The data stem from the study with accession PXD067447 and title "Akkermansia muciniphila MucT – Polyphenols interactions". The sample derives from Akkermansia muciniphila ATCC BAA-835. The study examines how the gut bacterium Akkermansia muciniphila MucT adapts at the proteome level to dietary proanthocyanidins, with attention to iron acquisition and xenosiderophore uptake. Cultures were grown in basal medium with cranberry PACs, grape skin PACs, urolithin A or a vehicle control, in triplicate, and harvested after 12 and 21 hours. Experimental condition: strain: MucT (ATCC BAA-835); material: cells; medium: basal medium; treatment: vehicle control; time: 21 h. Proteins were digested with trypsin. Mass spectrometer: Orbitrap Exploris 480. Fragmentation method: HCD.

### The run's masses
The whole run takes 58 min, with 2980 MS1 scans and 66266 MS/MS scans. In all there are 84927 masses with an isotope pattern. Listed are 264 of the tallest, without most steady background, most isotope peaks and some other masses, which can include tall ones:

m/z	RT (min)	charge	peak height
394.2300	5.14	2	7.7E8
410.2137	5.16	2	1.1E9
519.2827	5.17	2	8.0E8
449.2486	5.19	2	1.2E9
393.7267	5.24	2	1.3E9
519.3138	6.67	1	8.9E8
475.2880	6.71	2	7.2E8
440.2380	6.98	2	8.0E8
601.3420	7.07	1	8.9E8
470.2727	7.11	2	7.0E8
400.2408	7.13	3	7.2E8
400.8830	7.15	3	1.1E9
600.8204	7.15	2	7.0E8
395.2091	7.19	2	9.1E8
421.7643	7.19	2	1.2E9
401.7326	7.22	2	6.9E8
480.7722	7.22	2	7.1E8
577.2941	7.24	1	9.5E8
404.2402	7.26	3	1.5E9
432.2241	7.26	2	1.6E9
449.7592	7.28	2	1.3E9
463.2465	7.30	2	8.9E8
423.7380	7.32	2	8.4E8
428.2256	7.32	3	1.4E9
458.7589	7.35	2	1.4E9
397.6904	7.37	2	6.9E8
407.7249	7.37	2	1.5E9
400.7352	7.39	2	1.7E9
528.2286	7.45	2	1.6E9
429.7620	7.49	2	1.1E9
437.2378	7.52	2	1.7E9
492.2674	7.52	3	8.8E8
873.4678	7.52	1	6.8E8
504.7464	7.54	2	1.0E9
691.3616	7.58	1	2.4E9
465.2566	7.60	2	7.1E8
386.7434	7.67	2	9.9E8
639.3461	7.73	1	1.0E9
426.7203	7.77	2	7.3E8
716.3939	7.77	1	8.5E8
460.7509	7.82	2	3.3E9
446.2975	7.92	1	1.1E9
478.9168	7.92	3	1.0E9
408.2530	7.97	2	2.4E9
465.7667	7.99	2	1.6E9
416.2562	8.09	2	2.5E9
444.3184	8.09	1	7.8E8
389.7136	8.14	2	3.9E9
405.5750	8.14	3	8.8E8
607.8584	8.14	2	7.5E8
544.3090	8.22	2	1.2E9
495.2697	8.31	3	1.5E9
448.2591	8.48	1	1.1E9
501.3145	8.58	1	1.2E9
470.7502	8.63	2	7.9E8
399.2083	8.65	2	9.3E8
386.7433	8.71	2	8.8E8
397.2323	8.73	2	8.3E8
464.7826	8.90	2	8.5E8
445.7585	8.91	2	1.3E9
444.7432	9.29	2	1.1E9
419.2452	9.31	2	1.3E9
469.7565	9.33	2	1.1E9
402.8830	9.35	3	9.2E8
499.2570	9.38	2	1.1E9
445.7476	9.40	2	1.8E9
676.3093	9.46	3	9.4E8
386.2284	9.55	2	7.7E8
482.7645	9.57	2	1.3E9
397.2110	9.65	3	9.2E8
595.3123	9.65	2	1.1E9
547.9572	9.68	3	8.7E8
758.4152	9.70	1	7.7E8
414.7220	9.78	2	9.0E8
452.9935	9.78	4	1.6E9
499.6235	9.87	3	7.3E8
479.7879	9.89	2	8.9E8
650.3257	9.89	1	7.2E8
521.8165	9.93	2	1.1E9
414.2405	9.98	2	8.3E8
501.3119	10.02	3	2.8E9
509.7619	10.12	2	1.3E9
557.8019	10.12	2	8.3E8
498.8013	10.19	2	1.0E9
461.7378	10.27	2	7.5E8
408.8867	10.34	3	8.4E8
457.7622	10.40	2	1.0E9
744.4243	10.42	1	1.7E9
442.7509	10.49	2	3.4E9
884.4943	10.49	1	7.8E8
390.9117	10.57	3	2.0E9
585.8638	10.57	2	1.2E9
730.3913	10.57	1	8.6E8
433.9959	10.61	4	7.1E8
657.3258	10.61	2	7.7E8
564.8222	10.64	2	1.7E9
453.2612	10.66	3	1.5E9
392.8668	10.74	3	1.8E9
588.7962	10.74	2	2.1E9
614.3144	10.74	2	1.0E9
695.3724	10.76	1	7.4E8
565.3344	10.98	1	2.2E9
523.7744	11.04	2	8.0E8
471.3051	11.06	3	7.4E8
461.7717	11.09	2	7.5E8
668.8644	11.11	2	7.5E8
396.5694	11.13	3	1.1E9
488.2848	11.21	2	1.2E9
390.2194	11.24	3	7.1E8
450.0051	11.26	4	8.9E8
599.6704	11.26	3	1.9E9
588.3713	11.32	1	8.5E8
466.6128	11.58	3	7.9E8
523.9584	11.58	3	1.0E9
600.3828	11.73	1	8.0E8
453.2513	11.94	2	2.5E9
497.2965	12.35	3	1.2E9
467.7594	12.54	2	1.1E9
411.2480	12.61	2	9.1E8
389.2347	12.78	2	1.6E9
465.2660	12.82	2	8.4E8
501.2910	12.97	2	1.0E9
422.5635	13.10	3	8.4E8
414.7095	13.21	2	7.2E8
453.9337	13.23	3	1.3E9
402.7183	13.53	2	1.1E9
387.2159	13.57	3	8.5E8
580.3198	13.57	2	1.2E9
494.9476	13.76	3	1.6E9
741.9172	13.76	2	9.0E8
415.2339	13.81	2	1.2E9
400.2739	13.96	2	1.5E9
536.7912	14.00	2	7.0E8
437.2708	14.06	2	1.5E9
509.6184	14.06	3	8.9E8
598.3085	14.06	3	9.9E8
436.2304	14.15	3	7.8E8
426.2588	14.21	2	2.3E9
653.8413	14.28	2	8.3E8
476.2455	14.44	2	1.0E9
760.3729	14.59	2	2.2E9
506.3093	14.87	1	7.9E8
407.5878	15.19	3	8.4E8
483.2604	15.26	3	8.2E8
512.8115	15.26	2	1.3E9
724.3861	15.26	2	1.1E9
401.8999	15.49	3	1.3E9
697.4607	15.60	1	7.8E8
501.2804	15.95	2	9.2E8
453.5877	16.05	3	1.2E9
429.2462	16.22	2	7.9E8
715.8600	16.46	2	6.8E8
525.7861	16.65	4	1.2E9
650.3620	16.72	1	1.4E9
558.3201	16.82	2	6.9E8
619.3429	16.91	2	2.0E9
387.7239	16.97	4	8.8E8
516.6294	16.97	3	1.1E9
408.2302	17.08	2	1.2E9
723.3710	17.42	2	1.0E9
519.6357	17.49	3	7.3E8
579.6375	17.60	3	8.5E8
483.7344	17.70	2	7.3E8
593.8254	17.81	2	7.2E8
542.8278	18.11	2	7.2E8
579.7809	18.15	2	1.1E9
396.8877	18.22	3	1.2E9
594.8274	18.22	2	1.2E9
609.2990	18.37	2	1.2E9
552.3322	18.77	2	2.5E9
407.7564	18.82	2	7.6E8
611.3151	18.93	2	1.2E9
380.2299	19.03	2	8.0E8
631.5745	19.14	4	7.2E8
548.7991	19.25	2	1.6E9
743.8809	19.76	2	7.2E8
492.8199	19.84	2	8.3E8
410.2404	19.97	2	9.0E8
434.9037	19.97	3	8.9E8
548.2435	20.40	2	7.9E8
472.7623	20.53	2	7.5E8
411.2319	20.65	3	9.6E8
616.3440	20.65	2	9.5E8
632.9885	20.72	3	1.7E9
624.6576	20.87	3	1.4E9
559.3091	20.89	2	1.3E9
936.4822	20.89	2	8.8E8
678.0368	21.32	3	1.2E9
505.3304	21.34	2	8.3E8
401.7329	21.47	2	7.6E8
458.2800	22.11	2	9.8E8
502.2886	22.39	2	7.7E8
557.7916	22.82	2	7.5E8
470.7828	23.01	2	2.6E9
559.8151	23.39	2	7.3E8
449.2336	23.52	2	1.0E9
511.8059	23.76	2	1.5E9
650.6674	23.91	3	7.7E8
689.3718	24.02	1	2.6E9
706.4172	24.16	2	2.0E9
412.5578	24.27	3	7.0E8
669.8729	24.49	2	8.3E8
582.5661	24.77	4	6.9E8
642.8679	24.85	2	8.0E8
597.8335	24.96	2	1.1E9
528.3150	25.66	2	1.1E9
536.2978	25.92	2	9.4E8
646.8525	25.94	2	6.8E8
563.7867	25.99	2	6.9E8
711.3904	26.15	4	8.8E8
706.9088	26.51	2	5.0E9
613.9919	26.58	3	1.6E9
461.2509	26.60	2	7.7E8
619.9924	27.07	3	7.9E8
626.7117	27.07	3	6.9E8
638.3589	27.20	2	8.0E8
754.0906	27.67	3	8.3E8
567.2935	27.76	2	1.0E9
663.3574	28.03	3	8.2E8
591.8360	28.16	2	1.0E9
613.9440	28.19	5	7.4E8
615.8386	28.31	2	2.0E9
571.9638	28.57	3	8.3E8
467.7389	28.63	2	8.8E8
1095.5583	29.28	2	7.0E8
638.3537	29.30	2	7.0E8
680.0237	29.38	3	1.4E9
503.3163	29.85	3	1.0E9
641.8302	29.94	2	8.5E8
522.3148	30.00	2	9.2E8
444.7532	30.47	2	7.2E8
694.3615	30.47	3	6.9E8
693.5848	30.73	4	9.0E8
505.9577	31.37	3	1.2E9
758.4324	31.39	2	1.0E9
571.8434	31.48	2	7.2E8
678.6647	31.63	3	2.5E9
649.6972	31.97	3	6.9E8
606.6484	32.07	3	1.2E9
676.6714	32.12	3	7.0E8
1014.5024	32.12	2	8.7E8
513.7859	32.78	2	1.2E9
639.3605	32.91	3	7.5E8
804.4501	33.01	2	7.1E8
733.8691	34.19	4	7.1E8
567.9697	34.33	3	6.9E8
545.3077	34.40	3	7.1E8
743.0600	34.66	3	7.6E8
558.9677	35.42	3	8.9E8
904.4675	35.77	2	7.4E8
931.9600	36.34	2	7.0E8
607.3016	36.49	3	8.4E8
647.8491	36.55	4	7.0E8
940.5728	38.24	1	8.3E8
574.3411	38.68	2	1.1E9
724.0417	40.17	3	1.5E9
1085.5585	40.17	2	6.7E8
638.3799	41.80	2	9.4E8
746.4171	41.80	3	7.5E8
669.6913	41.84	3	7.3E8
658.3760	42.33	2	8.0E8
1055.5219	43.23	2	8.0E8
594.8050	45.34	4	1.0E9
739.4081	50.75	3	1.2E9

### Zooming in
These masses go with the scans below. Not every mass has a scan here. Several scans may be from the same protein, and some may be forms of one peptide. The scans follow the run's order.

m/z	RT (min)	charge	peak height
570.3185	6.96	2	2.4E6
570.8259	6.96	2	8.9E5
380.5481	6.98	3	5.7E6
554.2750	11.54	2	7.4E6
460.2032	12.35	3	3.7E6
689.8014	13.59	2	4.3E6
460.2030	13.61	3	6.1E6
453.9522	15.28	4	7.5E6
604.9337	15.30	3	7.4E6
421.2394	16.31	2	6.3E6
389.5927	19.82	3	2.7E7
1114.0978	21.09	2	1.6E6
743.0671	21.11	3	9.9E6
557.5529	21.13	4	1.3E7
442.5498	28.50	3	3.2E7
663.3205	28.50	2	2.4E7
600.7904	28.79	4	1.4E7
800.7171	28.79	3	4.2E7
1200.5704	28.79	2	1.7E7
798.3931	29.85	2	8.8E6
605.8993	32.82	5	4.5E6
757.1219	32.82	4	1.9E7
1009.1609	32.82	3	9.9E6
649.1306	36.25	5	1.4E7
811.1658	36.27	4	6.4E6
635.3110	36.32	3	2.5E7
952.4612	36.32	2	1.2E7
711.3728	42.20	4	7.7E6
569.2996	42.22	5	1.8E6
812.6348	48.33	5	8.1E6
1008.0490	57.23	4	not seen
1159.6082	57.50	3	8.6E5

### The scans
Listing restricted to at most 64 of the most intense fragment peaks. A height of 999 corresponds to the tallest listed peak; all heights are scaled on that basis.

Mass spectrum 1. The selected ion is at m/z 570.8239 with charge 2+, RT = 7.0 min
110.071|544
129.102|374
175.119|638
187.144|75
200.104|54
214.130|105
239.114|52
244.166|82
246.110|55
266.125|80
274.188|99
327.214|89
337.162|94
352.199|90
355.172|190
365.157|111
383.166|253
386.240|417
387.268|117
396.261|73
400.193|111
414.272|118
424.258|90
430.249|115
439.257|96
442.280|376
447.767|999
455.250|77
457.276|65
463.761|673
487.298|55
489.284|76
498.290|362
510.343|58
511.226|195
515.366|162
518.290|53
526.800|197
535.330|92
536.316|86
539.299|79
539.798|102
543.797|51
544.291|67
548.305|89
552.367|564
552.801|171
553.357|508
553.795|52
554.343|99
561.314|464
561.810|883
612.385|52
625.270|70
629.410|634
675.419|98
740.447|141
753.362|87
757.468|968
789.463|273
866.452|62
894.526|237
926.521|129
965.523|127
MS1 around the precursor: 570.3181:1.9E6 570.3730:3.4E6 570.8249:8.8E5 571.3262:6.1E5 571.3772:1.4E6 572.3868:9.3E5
Proposed peptides:
  SGTHQNKLVR picked at isotope +1 (prob. 0.99)
Fragment matches: imm H = 110.071 | y1 = 175.119 | int TH = 239.114 | b3 = 246.110 | int HQ = 266.125 | y2 = 274.188 | a4 = 355.172 | b4-H2O = 365.157 | b4 = 383.166 | y3 = 387.268 | y7-NH3++ = 439.257 | y7++ = 447.767 | y8-H2O++ = 489.284 | y8++ = 498.290 | b5 = 511.226 | y4 = 515.366 | y9-NH3++ = 518.290 | y9++ = 526.800 | prec-H2O++ = 561.314 | prec-NH3++ = 561.810 | y5-NH3 = 612.385 | b6 = 625.270 | y5 = 629.410 | y6-NH3 = 740.447 | b7 = 753.362 | y6 = 757.468 | b8 = 866.452 | y7 = 894.526 | b9 = 965.523

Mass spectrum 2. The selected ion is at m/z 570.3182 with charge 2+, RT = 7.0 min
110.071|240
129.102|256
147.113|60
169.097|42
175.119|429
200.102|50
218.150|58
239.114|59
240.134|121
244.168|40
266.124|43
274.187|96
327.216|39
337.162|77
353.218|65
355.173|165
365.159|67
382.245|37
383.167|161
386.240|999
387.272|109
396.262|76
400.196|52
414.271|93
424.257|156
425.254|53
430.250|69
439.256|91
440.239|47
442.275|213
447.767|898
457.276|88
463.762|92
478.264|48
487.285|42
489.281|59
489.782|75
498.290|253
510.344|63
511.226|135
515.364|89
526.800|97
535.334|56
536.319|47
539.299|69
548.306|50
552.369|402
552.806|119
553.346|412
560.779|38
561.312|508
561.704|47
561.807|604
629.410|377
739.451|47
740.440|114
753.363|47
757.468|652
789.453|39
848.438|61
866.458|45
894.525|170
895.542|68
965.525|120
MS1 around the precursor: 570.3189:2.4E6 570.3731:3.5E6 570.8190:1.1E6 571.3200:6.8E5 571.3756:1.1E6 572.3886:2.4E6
Proposed peptides:
  SGTHQNKLVR (prob. 0.99)
Fragment matches: imm H = 110.071 | y1 = 175.119 | int TH = 239.114 | int HQ = 266.124 | y2 = 274.187 | a4 = 355.173 | b4-H2O = 365.159 | b4 = 383.167 | y3 = 387.272 | y7-NH3++ = 439.256 | y7++ = 447.767 | y8-H2O++ = 489.281 | y8-NH3++ = 489.782 | y8++ = 498.290 | b5 = 511.226 | y4 = 515.364 | y9++ = 526.800 | prec-H2O++ = 561.312 | prec-NH3++ = 561.807 | y5 = 629.410 | y6-NH3 = 740.440 | b7 = 753.363 | y6 = 757.468 | b8-H2O = 848.438 | y7 = 894.525 | b9 = 965.525

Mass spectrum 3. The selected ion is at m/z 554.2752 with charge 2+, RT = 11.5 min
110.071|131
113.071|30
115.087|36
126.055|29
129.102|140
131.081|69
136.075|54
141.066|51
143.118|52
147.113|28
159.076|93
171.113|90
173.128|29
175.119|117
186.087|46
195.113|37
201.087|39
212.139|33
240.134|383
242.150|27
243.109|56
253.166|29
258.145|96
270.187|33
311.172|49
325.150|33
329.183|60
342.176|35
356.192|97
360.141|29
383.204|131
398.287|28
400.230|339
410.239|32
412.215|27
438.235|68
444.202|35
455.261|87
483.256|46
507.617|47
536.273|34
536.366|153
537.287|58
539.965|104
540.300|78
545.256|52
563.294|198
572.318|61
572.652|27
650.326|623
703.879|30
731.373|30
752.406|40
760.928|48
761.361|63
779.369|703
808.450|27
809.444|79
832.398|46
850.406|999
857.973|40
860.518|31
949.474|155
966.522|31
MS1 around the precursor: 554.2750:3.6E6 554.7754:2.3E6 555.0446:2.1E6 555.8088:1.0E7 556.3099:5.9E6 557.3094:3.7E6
Proposed peptides:
  GTVAESYPQR (prob. 0.99)
Fragment matches: a2 = 131.081 | imm Y = 136.075 | b2-H2O = 141.066 | int VA-CO = 143.118 | b2 = 159.076 | int VA = 171.113 | y1 = 175.119 | int AE = 201.087 | b3-H2O = 240.134 | b3 = 258.145 | b4-H2O = 311.172 | b4 = 329.183 | y3-NH3 = 383.204 | y3 = 400.230 | b6 = 545.256 | y4 = 563.294 | y5 = 650.326 | y6-H2O = 761.361 | y6 = 779.369 | y7-H2O = 832.398 | y7 = 850.406 | y8 = 949.474

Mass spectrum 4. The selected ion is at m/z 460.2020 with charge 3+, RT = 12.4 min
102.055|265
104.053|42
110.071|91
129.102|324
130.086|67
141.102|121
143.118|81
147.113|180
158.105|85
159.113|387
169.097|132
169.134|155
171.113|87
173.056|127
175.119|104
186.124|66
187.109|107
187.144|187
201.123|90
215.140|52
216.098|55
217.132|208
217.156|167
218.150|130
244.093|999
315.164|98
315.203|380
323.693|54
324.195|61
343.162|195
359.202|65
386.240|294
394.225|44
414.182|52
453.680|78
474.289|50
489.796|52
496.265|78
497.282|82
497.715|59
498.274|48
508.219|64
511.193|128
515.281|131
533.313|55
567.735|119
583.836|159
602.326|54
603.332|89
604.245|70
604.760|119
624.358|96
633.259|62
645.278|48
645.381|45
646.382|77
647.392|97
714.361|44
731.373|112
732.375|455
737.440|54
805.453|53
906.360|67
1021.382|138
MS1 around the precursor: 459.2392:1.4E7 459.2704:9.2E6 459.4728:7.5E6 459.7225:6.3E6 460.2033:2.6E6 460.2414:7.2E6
Proposed peptides:
  IMIDC(+71.04)SHGNSCK (prob. 0.40)
Fragment matches: imm M = 104.053 | imm H = 110.071 | y1-H2O = 129.102 | y1-NH3 = 130.086 | y1 = 147.113 | y8++ = 453.680 | y5 = 508.219 | y9++ = 511.193 | y10++ = 567.735 | y11++ = 633.259 | y6 = 645.278 | y8 = 906.360 | y9 = 1021.382

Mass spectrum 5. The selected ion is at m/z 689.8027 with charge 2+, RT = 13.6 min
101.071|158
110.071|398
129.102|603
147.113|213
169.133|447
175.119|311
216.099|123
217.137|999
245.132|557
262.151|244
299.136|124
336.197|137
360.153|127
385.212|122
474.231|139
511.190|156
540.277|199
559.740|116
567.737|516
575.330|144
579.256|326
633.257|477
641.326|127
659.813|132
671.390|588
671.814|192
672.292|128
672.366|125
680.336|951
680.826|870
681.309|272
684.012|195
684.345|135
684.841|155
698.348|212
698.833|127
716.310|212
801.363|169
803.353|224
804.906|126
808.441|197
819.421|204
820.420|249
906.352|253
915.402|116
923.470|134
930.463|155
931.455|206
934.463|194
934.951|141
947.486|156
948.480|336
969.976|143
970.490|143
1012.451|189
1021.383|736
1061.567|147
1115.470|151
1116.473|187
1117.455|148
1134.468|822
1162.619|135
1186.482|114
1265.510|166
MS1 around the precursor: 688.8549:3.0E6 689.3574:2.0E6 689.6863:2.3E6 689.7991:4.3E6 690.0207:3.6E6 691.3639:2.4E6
Proposed peptides:
  IMIDCSHGNSC(+71.04)K (prob. 0.70)
Fragment matches: imm H = 110.071 | y1-H2O = 129.102 | y1 = 147.113 | a2 = 217.137 | b2 = 245.132 | y9++ = 511.190 | y10++ = 567.737 | y5 = 579.256 | y11++ = 633.257 | y6 = 716.310 | y7 = 803.353 | y8 = 906.352 | y9 = 1021.383 | y10 = 1134.468 | y11 = 1265.510

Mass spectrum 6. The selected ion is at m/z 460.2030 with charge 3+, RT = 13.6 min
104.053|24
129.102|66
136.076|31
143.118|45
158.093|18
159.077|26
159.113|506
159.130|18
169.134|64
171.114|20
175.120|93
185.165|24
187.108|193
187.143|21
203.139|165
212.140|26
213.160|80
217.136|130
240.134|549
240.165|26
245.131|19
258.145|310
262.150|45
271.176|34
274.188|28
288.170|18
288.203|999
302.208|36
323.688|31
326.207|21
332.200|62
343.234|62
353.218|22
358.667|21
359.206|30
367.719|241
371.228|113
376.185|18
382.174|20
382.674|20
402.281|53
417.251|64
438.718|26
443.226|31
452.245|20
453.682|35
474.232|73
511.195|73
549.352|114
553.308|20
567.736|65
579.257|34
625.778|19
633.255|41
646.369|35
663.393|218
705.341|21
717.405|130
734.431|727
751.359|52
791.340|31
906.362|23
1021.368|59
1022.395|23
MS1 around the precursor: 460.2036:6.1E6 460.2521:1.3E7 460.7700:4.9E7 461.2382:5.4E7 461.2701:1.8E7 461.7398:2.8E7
Proposed peptides:
  IMIDCSHGNSC(+71.04)K (prob. 0.35)
Fragment matches: imm M = 104.053 | y1-H2O = 129.102 | a2 = 217.136 | b2 = 245.131 | y6++ = 358.667 | y8++ = 453.682 | y9++ = 511.195 | y10++ = 567.736 | y5 = 579.257 | y11++ = 633.255 | y8 = 906.362 | y9 = 1021.368

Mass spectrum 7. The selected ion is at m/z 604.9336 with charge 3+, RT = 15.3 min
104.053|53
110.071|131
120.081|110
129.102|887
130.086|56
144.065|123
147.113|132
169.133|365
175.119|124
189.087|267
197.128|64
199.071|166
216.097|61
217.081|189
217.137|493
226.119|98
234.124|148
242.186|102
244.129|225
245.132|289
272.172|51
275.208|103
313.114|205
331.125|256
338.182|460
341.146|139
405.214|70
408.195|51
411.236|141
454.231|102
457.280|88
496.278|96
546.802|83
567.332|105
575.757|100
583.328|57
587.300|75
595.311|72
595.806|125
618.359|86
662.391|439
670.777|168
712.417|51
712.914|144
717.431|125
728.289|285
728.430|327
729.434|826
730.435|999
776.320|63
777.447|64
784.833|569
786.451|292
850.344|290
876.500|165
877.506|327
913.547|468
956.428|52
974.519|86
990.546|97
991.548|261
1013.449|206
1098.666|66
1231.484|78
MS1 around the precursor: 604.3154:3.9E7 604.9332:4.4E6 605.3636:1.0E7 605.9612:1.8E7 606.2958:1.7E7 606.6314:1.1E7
Proposed peptides:
  IMIDCSHGNSC(+71.04)KDYR (prob. 0.70)
Fragment matches: imm M = 104.053 | imm H = 110.071 | y1 = 175.119 | a2 = 217.137 | b2 = 245.132 | y2 = 338.182 | y9++ = 575.757 | y11++ = 670.777 | y12++ = 728.289 | y13-NH3++ = 776.320 | y13++ = 784.833 | y7 = 956.428 | y8 = 1013.449

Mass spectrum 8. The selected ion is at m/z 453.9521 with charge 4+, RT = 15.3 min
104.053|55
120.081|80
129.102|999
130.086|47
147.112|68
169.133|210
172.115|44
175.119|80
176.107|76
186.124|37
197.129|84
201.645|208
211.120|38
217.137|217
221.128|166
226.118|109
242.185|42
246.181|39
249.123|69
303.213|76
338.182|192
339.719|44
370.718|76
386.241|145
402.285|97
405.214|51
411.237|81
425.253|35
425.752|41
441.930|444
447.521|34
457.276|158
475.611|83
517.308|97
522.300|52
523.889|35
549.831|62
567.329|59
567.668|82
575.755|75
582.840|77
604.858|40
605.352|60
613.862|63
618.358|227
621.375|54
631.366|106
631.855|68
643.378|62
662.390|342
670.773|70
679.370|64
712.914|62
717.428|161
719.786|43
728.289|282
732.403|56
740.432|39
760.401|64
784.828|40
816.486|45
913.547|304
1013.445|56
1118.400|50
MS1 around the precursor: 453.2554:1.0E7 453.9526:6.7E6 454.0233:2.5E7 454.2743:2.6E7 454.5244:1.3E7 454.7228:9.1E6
Proposed peptides:
  IMIDCSHGNSC(+71.04)KDYR (prob. 0.65)
Fragment matches: imm M = 104.053 | y1 = 175.119 | a2 = 217.137 | y2 = 338.182 | y11+++ = 447.521 | y9++ = 575.755 | y11++ = 670.773 | y12++ = 728.289 | y13++ = 784.828 | y8 = 1013.445

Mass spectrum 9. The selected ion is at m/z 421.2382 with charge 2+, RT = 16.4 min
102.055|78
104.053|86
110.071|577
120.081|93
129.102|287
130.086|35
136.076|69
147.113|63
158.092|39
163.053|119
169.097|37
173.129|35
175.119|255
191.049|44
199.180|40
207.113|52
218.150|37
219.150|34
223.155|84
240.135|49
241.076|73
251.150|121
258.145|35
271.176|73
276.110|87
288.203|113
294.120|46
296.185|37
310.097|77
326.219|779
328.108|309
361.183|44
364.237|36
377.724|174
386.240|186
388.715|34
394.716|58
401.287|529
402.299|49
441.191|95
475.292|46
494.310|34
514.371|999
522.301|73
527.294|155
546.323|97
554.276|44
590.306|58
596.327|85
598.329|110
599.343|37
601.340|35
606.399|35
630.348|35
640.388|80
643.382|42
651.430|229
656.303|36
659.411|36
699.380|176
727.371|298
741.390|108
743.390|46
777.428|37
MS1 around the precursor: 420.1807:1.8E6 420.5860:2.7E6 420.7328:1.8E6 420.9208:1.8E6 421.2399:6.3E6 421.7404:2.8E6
Proposed peptides:
  SCHLILR (prob. 0.99)
Fragment matches: imm H = 110.071 | y1-NH3 = 158.092 | a2 = 163.053 | y1 = 175.119 | b2 = 191.049 | int HL-CO = 223.155 | int CH = 241.076 | int HL = 251.150 | y2-NH3 = 271.176 | y2 = 288.203 | b3-H2O = 310.097 | y5++ = 326.219 | b3 = 328.108 | int HLI = 364.237 | y6++ = 377.724 | y3 = 401.287 | b4 = 441.191 | y4 = 514.371 | b5 = 554.276 | y5 = 651.430

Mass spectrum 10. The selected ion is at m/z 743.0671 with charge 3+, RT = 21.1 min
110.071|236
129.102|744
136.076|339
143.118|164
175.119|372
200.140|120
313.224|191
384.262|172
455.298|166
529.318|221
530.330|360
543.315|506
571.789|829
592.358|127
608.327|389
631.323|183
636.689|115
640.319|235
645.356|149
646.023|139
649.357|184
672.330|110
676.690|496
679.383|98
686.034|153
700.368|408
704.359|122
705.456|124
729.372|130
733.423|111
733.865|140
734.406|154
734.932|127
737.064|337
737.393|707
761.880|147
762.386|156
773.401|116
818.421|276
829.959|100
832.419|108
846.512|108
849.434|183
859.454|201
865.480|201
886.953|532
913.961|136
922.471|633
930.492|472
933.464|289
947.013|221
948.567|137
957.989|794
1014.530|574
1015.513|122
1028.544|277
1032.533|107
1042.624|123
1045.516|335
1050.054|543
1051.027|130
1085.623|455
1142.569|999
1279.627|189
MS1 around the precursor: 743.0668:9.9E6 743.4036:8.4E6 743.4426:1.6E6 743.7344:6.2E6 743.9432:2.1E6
Proposed peptides:
  KAIAAHLKDHPDADVDELIR (prob. 0.99)
Fragment matches: imm H = 110.071 | y1 = 175.119 | b2 = 200.140 | b3 = 313.224 | b4 = 384.262 | b5 = 455.298 | y4 = 530.330 | b10++ = 543.315 | y10++ = 571.789 | b6 = 592.358 | y11++ = 640.319 | y5 = 645.356 | b12++ = 649.357 | y18+++ = 676.690 | y19+++ = 700.368 | prec-H2O+++ = 737.064 | prec-NH3+++ = 737.393 | y13++ = 761.880 | y13++ M+1 = 762.386 | y14++ = 818.421 | b16++ = 849.434 | y7 = 859.454 | y15++ = 886.953 | b17++ = 913.961 | y16++ = 922.471 | y8 = 930.492 | b9 = 948.567 | y17++ = 957.989 | y18++ = 1014.530 | y9 = 1045.516 | y19++ = 1050.054 | b10 = 1085.623 | y10 = 1142.569 | y11 = 1279.627
Looks chimeric with: RVHGGALALTHKSLHEDIVTQDDVSIR [z=4] - y6 = 704.359 | y7 = 832.419 | y8 = 933.464 | y9 = 1032.533

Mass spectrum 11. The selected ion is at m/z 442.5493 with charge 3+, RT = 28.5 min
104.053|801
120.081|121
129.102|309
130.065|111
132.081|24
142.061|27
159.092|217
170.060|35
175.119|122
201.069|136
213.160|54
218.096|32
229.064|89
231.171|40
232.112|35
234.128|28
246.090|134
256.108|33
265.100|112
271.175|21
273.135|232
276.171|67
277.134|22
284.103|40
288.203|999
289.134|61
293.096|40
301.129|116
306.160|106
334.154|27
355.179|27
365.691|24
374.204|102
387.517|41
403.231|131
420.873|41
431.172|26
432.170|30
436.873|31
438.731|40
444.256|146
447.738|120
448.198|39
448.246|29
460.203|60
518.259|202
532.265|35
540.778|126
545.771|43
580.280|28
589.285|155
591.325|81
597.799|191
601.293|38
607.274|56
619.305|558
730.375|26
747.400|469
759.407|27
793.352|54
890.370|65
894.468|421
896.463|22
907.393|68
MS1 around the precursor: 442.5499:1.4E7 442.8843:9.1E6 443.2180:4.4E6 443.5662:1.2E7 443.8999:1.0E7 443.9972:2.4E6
Proposed peptides:
  MNWFKTDDIR (prob. 0.99)
Fragment matches: imm M = 104.053 | imm F = 120.081 | imm W = 159.092 | y1 = 175.119 | a2 = 218.096 | b2-NH3 = 229.064 | b2 = 246.090 | y2-NH3 = 271.175 | int NW-CO = 273.135 | int FK = 276.171 | y2 = 288.203 | int NW = 301.129 | int WF-CO = 306.160 | int WF = 334.154 | y6-NH3++ = 365.691 | y6++ = 374.204 | y3 = 403.231 | b3 = 432.170 | prec-NH3+++ = 436.873 | y7-H2O++ = 438.731 | y7++ = 447.738 | int NWF = 448.198 | int KTDD = 460.203 | y4 = 518.259 | y8-NH3++ = 532.265 | y8++ = 540.778 | y9-NH3++ = 589.285 | y9++ = 597.799 | y5-H2O = 601.293 | y5 = 619.305 | y6-NH3 = 730.375 | y6 = 747.400 | y7 = 894.468

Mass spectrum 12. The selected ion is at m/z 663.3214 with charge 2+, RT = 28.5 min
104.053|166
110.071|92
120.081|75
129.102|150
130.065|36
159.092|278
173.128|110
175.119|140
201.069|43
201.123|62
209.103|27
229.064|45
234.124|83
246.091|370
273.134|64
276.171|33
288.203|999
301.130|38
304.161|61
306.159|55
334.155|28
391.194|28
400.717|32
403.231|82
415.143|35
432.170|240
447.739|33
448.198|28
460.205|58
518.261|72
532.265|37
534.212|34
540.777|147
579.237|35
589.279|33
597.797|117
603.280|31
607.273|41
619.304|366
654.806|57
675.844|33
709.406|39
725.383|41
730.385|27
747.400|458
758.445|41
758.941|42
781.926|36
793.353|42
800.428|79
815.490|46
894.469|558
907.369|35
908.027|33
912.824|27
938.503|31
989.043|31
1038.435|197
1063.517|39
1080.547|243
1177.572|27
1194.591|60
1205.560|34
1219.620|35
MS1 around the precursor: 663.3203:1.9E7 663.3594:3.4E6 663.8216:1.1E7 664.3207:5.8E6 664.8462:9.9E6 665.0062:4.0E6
Same neutral mass as scan 11, at another charge and at about the same time. Recurring here: that scan's y3, y4, y5, y6, y7, y7++, y8++ and y9++.
Proposed peptides:
  MNWFKTDDIR (prob. 0.99)
Fragment matches: imm M = 104.053 | imm F = 120.081 | imm W = 159.092 | y1 = 175.119 | b2-NH3 = 229.064 | b2 = 246.091 | int NW-CO = 273.134 | int FK = 276.171 | y2 = 288.203 | int NW = 301.130 | int WF-CO = 306.159 | int WF = 334.155 | y3 = 403.231 | b3-NH3 = 415.143 | b3 = 432.170 | y7++ = 447.739 | int NWF = 448.198 | int KTDD = 460.205 | y4 = 518.261 | y8-NH3++ = 532.265 | y8++ = 540.777 | b4 = 579.237 | y9++ = 597.797 | y5 = 619.304 | prec-NH3++ = 654.806 | y6 = 747.400 | y7 = 894.469 | b8 = 1038.435 | y8-NH3 = 1063.517 | y8 = 1080.547 | y9-NH3 = 1177.572 | y9 = 1194.591

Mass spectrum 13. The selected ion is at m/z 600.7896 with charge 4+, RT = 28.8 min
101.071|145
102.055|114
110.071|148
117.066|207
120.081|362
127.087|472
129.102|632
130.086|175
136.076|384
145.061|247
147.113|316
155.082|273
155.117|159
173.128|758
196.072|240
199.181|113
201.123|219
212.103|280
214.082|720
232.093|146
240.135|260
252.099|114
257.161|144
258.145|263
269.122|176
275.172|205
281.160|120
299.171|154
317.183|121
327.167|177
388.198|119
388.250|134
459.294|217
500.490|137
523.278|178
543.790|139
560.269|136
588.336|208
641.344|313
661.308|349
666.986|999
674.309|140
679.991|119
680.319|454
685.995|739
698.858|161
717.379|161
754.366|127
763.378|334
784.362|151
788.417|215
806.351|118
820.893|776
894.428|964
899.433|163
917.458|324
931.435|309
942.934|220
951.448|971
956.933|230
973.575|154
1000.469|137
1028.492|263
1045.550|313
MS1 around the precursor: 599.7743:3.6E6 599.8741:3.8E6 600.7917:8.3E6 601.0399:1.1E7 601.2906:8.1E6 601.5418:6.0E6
Proposed peptides:
  GSSLGPNFDEDHVKEAEEALQK (prob. 0.99)
Fragment matches: imm Q = 101.071 | imm E = 102.055 | imm H = 110.071 | a2 = 117.066 | imm F = 120.081 | int GP-CO = 127.087 | y1-H2O = 129.102 | y1-NH3 = 130.086 | b2 = 145.061 | y1 = 147.113 | int GP = 155.082 | int SL-CO = 173.128 | int SL = 201.123 | int PN = 212.103 | b3-H2O = 214.082 | b3 = 232.093 | y2-H2O = 257.161 | y2-NH3 = 258.145 | y2 = 275.172 | b4-H2O = 327.167 | y4 = 459.294 | y9++ = 523.278 | y5 = 588.336 | y11++ = 641.344 | y17+++ = 666.986 | y18+++ = 685.995 | y12++ = 698.858 | y6 = 717.379 | y13++ = 763.378 | y7 = 788.417 | y14++ = 820.893 | y15++ = 894.428 | y8 = 917.458 | y16-NH3++ = 942.934 | y16++ = 951.448 | y18++ = 1028.492 | y9 = 1045.550

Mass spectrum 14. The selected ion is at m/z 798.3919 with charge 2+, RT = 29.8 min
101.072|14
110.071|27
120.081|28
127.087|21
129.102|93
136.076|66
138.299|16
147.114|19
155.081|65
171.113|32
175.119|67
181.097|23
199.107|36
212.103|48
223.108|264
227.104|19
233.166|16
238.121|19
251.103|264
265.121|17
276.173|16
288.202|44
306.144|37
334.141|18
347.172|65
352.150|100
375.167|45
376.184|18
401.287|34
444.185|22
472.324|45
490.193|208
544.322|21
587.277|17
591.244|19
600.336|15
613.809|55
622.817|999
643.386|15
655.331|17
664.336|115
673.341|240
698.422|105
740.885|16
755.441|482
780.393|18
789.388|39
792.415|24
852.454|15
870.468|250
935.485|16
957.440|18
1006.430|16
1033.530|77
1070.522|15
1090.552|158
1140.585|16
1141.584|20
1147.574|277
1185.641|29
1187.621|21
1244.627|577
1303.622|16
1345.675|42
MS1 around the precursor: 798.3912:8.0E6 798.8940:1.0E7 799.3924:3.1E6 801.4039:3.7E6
Proposed peptides:
  SYTPGGYDGPEAILR (prob. 0.99)
Fragment matches: int PG-CO = 127.087 | imm Y = 136.076 | int PG = 155.081 | int TP-CO = 171.113 | y1 = 175.119 | int TP-H2O = 181.097 | int TP = 199.107 | int PGG = 212.103 | a2 = 223.108 | int PE = 227.104 | b2 = 251.103 | int YT = 265.121 | y2 = 288.202 | b3-H2O = 334.141 | b3 = 352.150 | int PGGY = 375.167 | y3 = 401.287 | y4 = 472.324 | int PGGYD = 490.193 | y12-H2O++ = 613.809 | y12++ = 622.817 | y13-H2O++ = 664.336 | y13++ = 673.341 | y6 = 698.422 | y7 = 755.441 | prec-H2O++ = 789.388 | y8-H2O = 852.454 | y8 = 870.468 | y9 = 1033.530 | y10 = 1090.552 | y11 = 1147.574 | y12 = 1244.627 | y13 = 1345.675

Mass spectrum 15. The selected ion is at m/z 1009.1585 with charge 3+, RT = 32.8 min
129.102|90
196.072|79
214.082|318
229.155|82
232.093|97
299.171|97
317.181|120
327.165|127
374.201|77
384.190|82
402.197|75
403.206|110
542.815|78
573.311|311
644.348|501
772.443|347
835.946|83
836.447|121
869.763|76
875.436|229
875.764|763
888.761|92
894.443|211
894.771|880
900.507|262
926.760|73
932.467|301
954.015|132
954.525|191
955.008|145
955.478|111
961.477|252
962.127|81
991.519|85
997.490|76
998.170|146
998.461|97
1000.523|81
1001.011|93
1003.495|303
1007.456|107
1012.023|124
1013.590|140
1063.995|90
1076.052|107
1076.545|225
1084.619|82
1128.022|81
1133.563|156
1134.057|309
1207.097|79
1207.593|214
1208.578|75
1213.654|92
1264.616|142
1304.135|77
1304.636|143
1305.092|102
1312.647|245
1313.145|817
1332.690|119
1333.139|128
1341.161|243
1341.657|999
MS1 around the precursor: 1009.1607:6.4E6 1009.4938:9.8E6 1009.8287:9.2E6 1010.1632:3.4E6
Compared with scan 13, this peptide measures about 625.32 Da heavier. Recurring here: that scan's b3. Shifted by that mass, divided by the ion's charge: scan 13's y1 to 772.443 (y7 here), y2 to 900.507 (y8 here), y4 to 1084.619 (y10 here), y5 to 1213.654 (y11 here), y9++ to 835.946 (y15++ here).
Proposed peptides:
  GSSLGPNFDEDHVKEAEEALQKAGINNR (prob. 0.99)
Fragment matches: b3-H2O = 214.082 | b3 = 232.093 | b4-H2O = 327.165 | a5 = 374.201 | b5-H2O = 384.190 | b5 = 402.197 | y3 = 403.206 | y10++ = 542.815 | y5 = 573.311 | y6 = 644.348 | y7 = 772.443 | y15++ = 835.946 | y15++ M+1 = 836.447 | y8 = 900.507 | y17++ = 954.015 | y17++ M+1 = 954.525 | prec-NH3+++ = 1003.495 | y9 = 1013.590 | y19++ = 1076.052 | y19++ M+1 = 1076.545 | y10 = 1084.619 | y20++ = 1133.563 | y20++ M+1 = 1134.057 | y21++ = 1207.097 | y21++ M+1 = 1207.593 | y11 = 1213.654 | y23-NH3++ = 1304.135 | y23-NH3++ M+1 = 1304.636 | y23++ = 1312.647 | y24++ = 1341.161

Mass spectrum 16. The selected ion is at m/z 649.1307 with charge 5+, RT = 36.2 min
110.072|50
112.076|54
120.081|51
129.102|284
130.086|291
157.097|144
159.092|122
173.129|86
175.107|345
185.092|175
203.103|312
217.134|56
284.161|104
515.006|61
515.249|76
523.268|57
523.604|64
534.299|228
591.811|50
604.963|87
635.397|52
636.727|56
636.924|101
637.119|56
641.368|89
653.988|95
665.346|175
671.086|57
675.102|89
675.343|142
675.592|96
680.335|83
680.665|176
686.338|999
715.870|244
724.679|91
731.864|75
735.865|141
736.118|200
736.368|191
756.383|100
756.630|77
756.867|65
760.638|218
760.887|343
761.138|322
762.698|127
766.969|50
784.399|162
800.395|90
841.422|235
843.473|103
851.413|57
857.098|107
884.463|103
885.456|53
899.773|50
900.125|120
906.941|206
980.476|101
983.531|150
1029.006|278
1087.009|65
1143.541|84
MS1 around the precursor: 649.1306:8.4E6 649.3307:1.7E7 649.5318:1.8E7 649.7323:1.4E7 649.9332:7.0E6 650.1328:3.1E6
Proposed peptides:
  TTVGWKGLINDPFMNHTFDINRGLHMAR (prob. 0.99)
Fragment matches: imm H = 110.072 | imm F = 120.081 | int VG-CO = 129.102 | int VG = 157.097 | imm W = 159.092 | a2 = 175.107 | b2-H2O = 185.092 | b2 = 203.103 | b3-H2O = 284.161 | y13+++ = 523.268 | y13+++ M+1 = 523.604 | y9++ = 534.299 | y10++ = 591.811 | y15+++ = 604.963 | y16+++ = 653.988 | y11++ = 665.346 | y17+++ = 686.338 | y12++ = 715.870 | y18+++ = 724.679 | y19+++ = 762.698 | y13++ = 784.399 | y20+++ = 800.395 | y14++ = 841.422 | b8 = 843.473 | y22+++ = 857.098 | y15++ = 906.941 | y16++ = 980.476 | y17++ = 1029.006 | y19++ = 1143.541

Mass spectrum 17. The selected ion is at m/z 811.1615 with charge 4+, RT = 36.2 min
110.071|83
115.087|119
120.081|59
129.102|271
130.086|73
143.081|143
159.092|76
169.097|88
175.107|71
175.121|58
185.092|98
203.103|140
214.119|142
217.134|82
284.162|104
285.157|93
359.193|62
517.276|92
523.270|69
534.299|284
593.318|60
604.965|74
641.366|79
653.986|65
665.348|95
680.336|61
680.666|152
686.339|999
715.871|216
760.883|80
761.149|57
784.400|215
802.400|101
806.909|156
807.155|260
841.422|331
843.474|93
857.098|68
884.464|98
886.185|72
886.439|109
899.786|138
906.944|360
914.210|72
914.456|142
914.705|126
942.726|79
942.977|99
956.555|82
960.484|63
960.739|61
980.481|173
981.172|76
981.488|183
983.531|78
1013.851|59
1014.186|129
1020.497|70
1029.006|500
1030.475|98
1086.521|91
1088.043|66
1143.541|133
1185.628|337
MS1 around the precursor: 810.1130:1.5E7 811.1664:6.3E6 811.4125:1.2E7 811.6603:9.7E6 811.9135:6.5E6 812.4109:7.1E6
The same neutral mass as scan 16, at another charge and at about the same time. Shared peaks include scan 16's y15++, y15+++, y16++, y16+++, y17++, y17+++, y19++ and y22+++.
Proposed peptides:
  TTVGWKGLINDPFMNHTFDINRGLHMAR (prob. 0.99)
Fragment matches: imm H = 110.071 | imm F = 120.081 | imm W = 159.092 | a2 = 175.107 | y1 = 175.121 | b2-H2O = 185.092 | b2 = 203.103 | b3-H2O = 284.162 | b4 = 359.193 | y13+++ = 523.270 | y9++ = 534.299 | b11++ = 593.318 | y15+++ = 604.965 | y16+++ = 653.986 | y11++ = 665.348 | y17+++ = 686.339 | y12++ = 715.871 | y13++ = 784.400 | prec-NH3++++ = 806.909 | prec-NH3++++ M+1 = 807.155 | y14++ = 841.422 | b8 = 843.474 | y22+++ = 857.098 | y23+++ = 899.786 | y15++ = 906.944 | b9 = 956.555 | y16++ = 980.481 | y26+++ = 1013.851 | y26+++ M+1 = 1014.186 | y17-NH3++ = 1020.497 | y17++ = 1029.006 | y18++ = 1086.521 | y19++ = 1143.541 | b11 = 1185.628

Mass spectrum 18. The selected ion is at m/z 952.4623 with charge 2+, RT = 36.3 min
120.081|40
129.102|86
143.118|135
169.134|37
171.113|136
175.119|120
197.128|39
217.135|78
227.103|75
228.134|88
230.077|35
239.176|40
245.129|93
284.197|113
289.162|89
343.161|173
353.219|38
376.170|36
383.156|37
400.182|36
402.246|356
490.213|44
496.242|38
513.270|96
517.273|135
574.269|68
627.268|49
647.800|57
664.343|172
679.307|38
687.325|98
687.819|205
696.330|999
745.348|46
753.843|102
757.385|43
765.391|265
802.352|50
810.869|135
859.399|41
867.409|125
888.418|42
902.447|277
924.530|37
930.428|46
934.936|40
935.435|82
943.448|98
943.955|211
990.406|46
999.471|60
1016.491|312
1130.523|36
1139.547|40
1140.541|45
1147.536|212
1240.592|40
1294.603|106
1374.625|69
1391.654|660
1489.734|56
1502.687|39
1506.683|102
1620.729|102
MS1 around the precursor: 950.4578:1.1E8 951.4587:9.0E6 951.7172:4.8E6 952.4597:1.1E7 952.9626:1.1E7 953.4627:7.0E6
Proposed peptides:
  GLINDPFMNHTFDINR (prob. 0.99)
Fragment matches: imm F = 120.081 | a2 = 143.118 | b2 = 171.113 | y1 = 175.119 | int PF-CO = 217.135 | int IN = 228.134 | int ND = 230.077 | int PF = 245.129 | b3 = 284.197 | y2 = 289.162 | int IND = 343.161 | int PFM = 376.170 | y3 = 402.246 | int PFMN = 490.213 | b5-NH3 = 496.242 | b5 = 513.270 | y4 = 517.273 | y9++ = 574.269 | int PFMNH = 627.268 | y10++ = 647.800 | y5 = 664.343 | y11-H2O++ = 687.325 | y11-NH3++ = 687.819 | y11++ = 696.330 | y12++ = 753.843 | b7 = 757.385 | y6 = 765.391 | y13-NH3++ = 802.352 | y13++ = 810.869 | y14++ = 867.409 | b8 = 888.418 | y7 = 902.447 | prec-H2O++ = 943.448 | prec-NH3++ = 943.955 | y8-NH3 = 999.471 | y8 = 1016.491 | b10 = 1139.547 | b10 M+1 = 1140.541 | y9 = 1147.536 | b11 = 1240.592 | y10 = 1294.603 | y11-NH3 = 1374.625 | y11 = 1391.654 | b13 = 1502.687 | y12 = 1506.683 | y13 = 1620.729

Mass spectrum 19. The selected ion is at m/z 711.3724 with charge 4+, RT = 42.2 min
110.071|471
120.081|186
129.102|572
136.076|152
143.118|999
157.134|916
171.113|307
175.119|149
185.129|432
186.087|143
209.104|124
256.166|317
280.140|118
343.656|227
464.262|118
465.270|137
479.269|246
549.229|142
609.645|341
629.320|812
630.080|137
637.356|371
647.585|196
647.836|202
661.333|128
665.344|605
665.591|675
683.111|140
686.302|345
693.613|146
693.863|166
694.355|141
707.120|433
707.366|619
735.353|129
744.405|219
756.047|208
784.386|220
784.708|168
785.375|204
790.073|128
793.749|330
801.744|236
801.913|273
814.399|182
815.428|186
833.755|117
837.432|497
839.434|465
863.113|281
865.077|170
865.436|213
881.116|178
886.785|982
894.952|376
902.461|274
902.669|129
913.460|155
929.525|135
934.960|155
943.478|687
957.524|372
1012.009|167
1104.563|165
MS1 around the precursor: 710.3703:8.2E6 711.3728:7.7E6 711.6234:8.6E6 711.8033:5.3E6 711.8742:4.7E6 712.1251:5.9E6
Proposed peptides:
  AIAAHLKDHPDADVDELIRAALRSMN (prob. 0.99)
Fragment matches: imm H = 110.071 | a2 = 157.134 | b2 = 185.129 | int AH = 209.104 | b3 = 256.166 | int AAH = 280.140 | b5 = 464.262 | b9++ = 479.269 | y17+++ = 629.320 | y11++ = 637.356 | y23++++ = 647.585 | y23++++ M+1 = 647.836 | y24++++ = 665.344 | y24++++ M+1 = 665.591 | y25++++ = 693.613 | y25++++ M+1 = 693.863 | b19+++ = 694.355 | prec-NH3++++ = 707.120 | prec-NH3++++ M+1 = 707.366 | y13++ = 744.405 | y20+++ = 756.047 | b15++ = 785.375 | y21+++ = 793.749 | y14++ = 801.913 | y15++ = 837.432 | y22+++ = 839.434 | y23+++ = 863.113 | y24+++ = 886.785 | y16++ = 894.952 | y17-NH3++ = 934.960 | y17++ = 943.478 | b9 = 957.524 | y18++ = 1012.009

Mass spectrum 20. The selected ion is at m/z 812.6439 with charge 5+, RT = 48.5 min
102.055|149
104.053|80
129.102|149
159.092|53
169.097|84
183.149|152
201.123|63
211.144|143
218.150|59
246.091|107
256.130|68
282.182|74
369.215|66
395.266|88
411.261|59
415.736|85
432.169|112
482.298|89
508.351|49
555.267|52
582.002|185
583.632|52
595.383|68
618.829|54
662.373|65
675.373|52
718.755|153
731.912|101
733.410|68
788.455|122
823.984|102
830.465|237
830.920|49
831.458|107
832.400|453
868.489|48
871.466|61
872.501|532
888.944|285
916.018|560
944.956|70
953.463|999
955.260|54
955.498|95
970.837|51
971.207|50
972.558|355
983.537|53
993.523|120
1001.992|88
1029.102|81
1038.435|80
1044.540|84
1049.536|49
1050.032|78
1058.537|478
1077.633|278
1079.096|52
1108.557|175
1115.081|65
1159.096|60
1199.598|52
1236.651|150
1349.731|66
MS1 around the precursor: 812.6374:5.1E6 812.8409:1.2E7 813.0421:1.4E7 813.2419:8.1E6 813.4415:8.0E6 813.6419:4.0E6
Relative to scan 12, this peptide measures about 2733.55 Da heavier. The peaks in common include that scan's b2, b3 and b8.
Proposed peptides:
  MNWFKTDDIRIQDIEPLISPAILIKDYPATTEIAK (prob. 0.90)
Fragment matches: imm E = 102.055 | imm M = 104.053 | y1-H2O = 129.102 | imm W = 159.092 | int PA = 169.097 | int PL-CO = 183.149 | y2-NH3 = 201.123 | int PL = 211.144 | y2 = 218.150 | b2 = 246.091 | int SPA = 256.130 | int PAI = 282.182 | int ISPA = 369.215 | int PAIL = 395.266 | int PLIS = 411.261 | y8++ = 415.736 | b3 = 432.169 | int PAILI = 508.351 | b13+++ = 555.267 | y16+++ = 582.002 | y11++ = 618.829 | y6 = 662.373 | y12++ = 675.373 | y20+++ = 718.755 | y13++ = 731.912 | y7 = 733.410 | y14++ = 788.455 | y8 = 830.465 | b13++ = 832.400 | y16++ = 872.501 | b14++ = 888.944 | y17++ = 916.018 | b15-NH3++ = 944.956 | b15++ = 953.463 | y18++ = 972.558 | y9 = 993.523 | b16++ = 1001.992 | y19++ = 1029.102 | b8 = 1038.435 | b17-H2O++ = 1049.536 | b17-H2O++ M+1 = 1050.032 | b17++ = 1058.537 | y20++ = 1077.633 | y10 = 1108.557 | b18++ = 1115.081 | y11 = 1236.651 | y12 = 1349.731

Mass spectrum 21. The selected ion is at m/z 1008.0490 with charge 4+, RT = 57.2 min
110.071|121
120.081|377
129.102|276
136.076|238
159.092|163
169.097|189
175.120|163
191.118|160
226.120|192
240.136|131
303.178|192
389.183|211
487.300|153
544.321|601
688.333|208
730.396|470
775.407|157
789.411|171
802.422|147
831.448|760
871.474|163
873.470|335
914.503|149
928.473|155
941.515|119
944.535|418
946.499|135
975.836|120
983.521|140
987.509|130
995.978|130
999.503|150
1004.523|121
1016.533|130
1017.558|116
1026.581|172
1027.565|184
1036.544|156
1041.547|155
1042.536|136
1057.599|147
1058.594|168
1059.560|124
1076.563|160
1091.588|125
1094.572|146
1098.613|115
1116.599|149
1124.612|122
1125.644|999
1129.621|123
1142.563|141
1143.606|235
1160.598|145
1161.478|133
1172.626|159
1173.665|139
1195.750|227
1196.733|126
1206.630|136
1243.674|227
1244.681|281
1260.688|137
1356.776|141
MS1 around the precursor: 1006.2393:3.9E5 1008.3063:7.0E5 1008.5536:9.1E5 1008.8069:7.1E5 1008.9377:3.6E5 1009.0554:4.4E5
Proposed peptides:
  GLLLRLGDMGVPAATEFLDTITPQYIADLITWGAIGAR (prob. 0.90)
Fragment matches: imm F = 120.081 | imm Y = 136.076 | imm W = 159.092 | int PA = 169.097 | y1 = 175.120 | int PQ = 226.120 | int PAA = 240.136 | y3 = 303.178 | int PQY = 389.183 | y5 = 487.300 | y6 = 544.321 | int PQYIAD = 688.333 | y7 = 730.396 | b16-NH3++ = 789.411 | y8 = 831.448 | b17++ = 871.474 | y17-H2O++ = 914.503 | y9 = 944.535 | b10 = 1026.581 | y10 = 1057.599 | y10 M+1 = 1058.594 | b11 = 1125.644 | y11 = 1172.626 | y12 = 1243.674 | y12 M+1 = 1244.681 | y13 = 1356.776

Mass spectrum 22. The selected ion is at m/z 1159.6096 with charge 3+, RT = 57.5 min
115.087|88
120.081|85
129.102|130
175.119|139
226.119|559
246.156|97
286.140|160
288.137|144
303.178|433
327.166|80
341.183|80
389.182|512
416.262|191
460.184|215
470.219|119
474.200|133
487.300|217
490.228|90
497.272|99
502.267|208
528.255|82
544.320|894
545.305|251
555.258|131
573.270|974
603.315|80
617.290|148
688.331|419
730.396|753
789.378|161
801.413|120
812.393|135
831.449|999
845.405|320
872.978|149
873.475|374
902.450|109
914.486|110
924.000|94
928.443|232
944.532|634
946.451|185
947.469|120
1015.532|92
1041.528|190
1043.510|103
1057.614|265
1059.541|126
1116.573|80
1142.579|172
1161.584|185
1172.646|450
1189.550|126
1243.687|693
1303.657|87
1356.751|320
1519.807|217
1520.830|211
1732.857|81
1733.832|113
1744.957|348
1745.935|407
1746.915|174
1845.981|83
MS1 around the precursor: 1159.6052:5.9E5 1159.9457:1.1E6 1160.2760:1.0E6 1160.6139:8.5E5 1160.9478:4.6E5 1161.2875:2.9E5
Compared with scan 21, this peptide measures about 552.36 Da lighter. Shared peaks include that scan's y6, y7, y8, y9, y10, y11, y12 and y13. Shifted by that mass: scan 21's b11 to 573.270 (b6 here).
Proposed peptides:
  LGDMGVPAATEFLDTITPQYIADLITWGAIGAR (prob. 0.90)
Fragment matches: imm F = 120.081 | y1 = 175.119 | int PQ = 226.119 | y2 = 246.156 | b3 = 286.140 | int MGV = 288.137 | y3 = 303.178 | int TPQ = 327.166 | int PAAT = 341.183 | int PQY = 389.182 | y4 = 416.262 | b5 = 474.200 | y5 = 487.300 | int TPQY = 490.228 | int PQYI = 502.267 | y6 = 544.320 | b6-H2O = 555.258 | b6 = 573.270 | int PAATEF = 617.290 | int PQYIAD = 688.331 | y7 = 730.396 | b9 = 812.393 | y8 = 831.449 | y16++ = 872.978 | y17-H2O++ = 914.486 | y9 = 944.532 | y10 = 1057.614 | y11 = 1172.646 | b12 = 1189.550 | y12 = 1243.687 | y13 = 1356.751 | y14 = 1519.807 | b17 = 1732.857 | y16 = 1744.957 | y17 = 1845.981

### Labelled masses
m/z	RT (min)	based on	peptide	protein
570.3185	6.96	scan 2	SGTHQNKLVR	Calcineurin-like phosphoesterase domain-containing protein (B2UR22)
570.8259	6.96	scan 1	SGTHQNKLVR picked at isotope +1	Calcineurin-like phosphoesterase domain-containing protein (B2UR22)
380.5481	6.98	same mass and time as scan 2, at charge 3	SGTHQNKLVR	Calcineurin-like phosphoesterase domain-containing protein (B2UR22)
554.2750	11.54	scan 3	GTVAESYPQR	ruvA
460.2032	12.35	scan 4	IMIDC(+71.04)SHGNSCK (only a guess)	Phospho-2-dehydro-3-deoxyheptonate aldolase (B2UQ45), if the peptide is right
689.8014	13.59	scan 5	IMIDCSHGNSC(+71.04)K (uncertain)	Phospho-2-dehydro-3-deoxyheptonate aldolase (B2UQ45), if the peptide is right
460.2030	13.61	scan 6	IMIDCSHGNSC(+71.04)K (only a guess)	Phospho-2-dehydro-3-deoxyheptonate aldolase (B2UQ45), if the peptide is right
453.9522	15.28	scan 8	IMIDCSHGNSC(+71.04)KDYR (uncertain)	Phospho-2-dehydro-3-deoxyheptonate aldolase (B2UQ45), if the peptide is right
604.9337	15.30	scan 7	IMIDCSHGNSC(+71.04)KDYR (uncertain)	Phospho-2-dehydro-3-deoxyheptonate aldolase (B2UQ45), if the peptide is right
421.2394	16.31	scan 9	SCHLILR	Phospho-2-dehydro-3-deoxyheptonate aldolase (B2UQ45)
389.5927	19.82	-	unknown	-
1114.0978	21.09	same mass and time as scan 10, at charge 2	KAIAAHLKDHPDADVDELIR	ruvA
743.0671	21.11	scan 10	KAIAAHLKDHPDADVDELIR	ruvA
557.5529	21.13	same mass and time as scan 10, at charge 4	KAIAAHLKDHPDADVDELIR	ruvA
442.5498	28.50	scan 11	MNWFKTDDIR	Phospho-2-dehydro-3-deoxyheptonate aldolase (B2UQ45)
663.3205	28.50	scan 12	MNWFKTDDIR	Phospho-2-dehydro-3-deoxyheptonate aldolase (B2UQ45)
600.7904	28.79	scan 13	GSSLGPNFDEDHVKEAEEALQK	Phospho-2-dehydro-3-deoxyheptonate aldolase (B2UQ45)
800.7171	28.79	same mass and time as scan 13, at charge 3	GSSLGPNFDEDHVKEAEEALQK	Phospho-2-dehydro-3-deoxyheptonate aldolase (B2UQ45)
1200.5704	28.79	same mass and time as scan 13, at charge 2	GSSLGPNFDEDHVKEAEEALQK	Phospho-2-dehydro-3-deoxyheptonate aldolase (B2UQ45)
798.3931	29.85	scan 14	SYTPGGYDGPEAILR	Calcineurin-like phosphoesterase domain-containing protein (B2UR22)
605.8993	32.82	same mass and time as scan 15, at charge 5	GSSLGPNFDEDHVKEAEEALQKAGINNR	Phospho-2-dehydro-3-deoxyheptonate aldolase (B2UQ45)
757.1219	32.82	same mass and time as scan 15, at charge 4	GSSLGPNFDEDHVKEAEEALQKAGINNR	Phospho-2-dehydro-3-deoxyheptonate aldolase (B2UQ45)
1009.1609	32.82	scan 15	GSSLGPNFDEDHVKEAEEALQKAGINNR	Phospho-2-dehydro-3-deoxyheptonate aldolase (B2UQ45)
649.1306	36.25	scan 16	TTVGWKGLINDPFMNHTFDINRGLHMAR	Phospho-2-dehydro-3-deoxyheptonate aldolase (B2UQ45)
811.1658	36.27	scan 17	TTVGWKGLINDPFMNHTFDINRGLHMAR	Phospho-2-dehydro-3-deoxyheptonate aldolase (B2UQ45)
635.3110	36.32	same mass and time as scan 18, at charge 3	GLINDPFMNHTFDINR	Phospho-2-dehydro-3-deoxyheptonate aldolase (B2UQ45)
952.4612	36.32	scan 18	GLINDPFMNHTFDINR	Phospho-2-dehydro-3-deoxyheptonate aldolase (B2UQ45)
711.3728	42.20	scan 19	AIAAHLKDHPDADVDELIRAALRSMN	ruvA
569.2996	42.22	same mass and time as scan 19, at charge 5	AIAAHLKDHPDADVDELIRAALRSMN	ruvA
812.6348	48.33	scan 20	MNWFKTDDIRIQDIEPLISPAILIKDYPATTEIAK	Phospho-2-dehydro-3-deoxyheptonate aldolase (B2UQ45)
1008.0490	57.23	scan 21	GLLLRLGDMGVPAATEFLDTITPQYIADLITWGAIGAR	Phospho-2-dehydro-3-deoxyheptonate aldolase (B2UQ45)
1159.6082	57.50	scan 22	LGDMGVPAATEFLDTITPQYIADLITWGAIGAR	Phospho-2-dehydro-3-deoxyheptonate aldolase (B2UQ45)

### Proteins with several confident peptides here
- Scans 1, 2 and 14: 2 peptides of Calcineurin-like phosphoesterase domain-containing protein (Amuc_1081, B2UR22). These scans cover residues 164-173 and 259-273 of its 273 residues.
- Scans 3, 10 and 19: 3 peptides of Holliday junction branch migration complex subunit RuvA (ruvA, B2UKW6). These scans cover residues 30-39 and 194-220 of its 220 residues.
- Scans 9, 11, 12, 13, 15, 16, 17, 18, 20, 21 and 22: 9 peptides of Phospho-2-dehydro-3-deoxyheptonate aldolase (Amuc_0744, B2UQ45). These scans cover residues 1-35, 101-166 and 229-263 of its 355 residues. Scans 4, 5, 6, 7 and 8 may belong here too.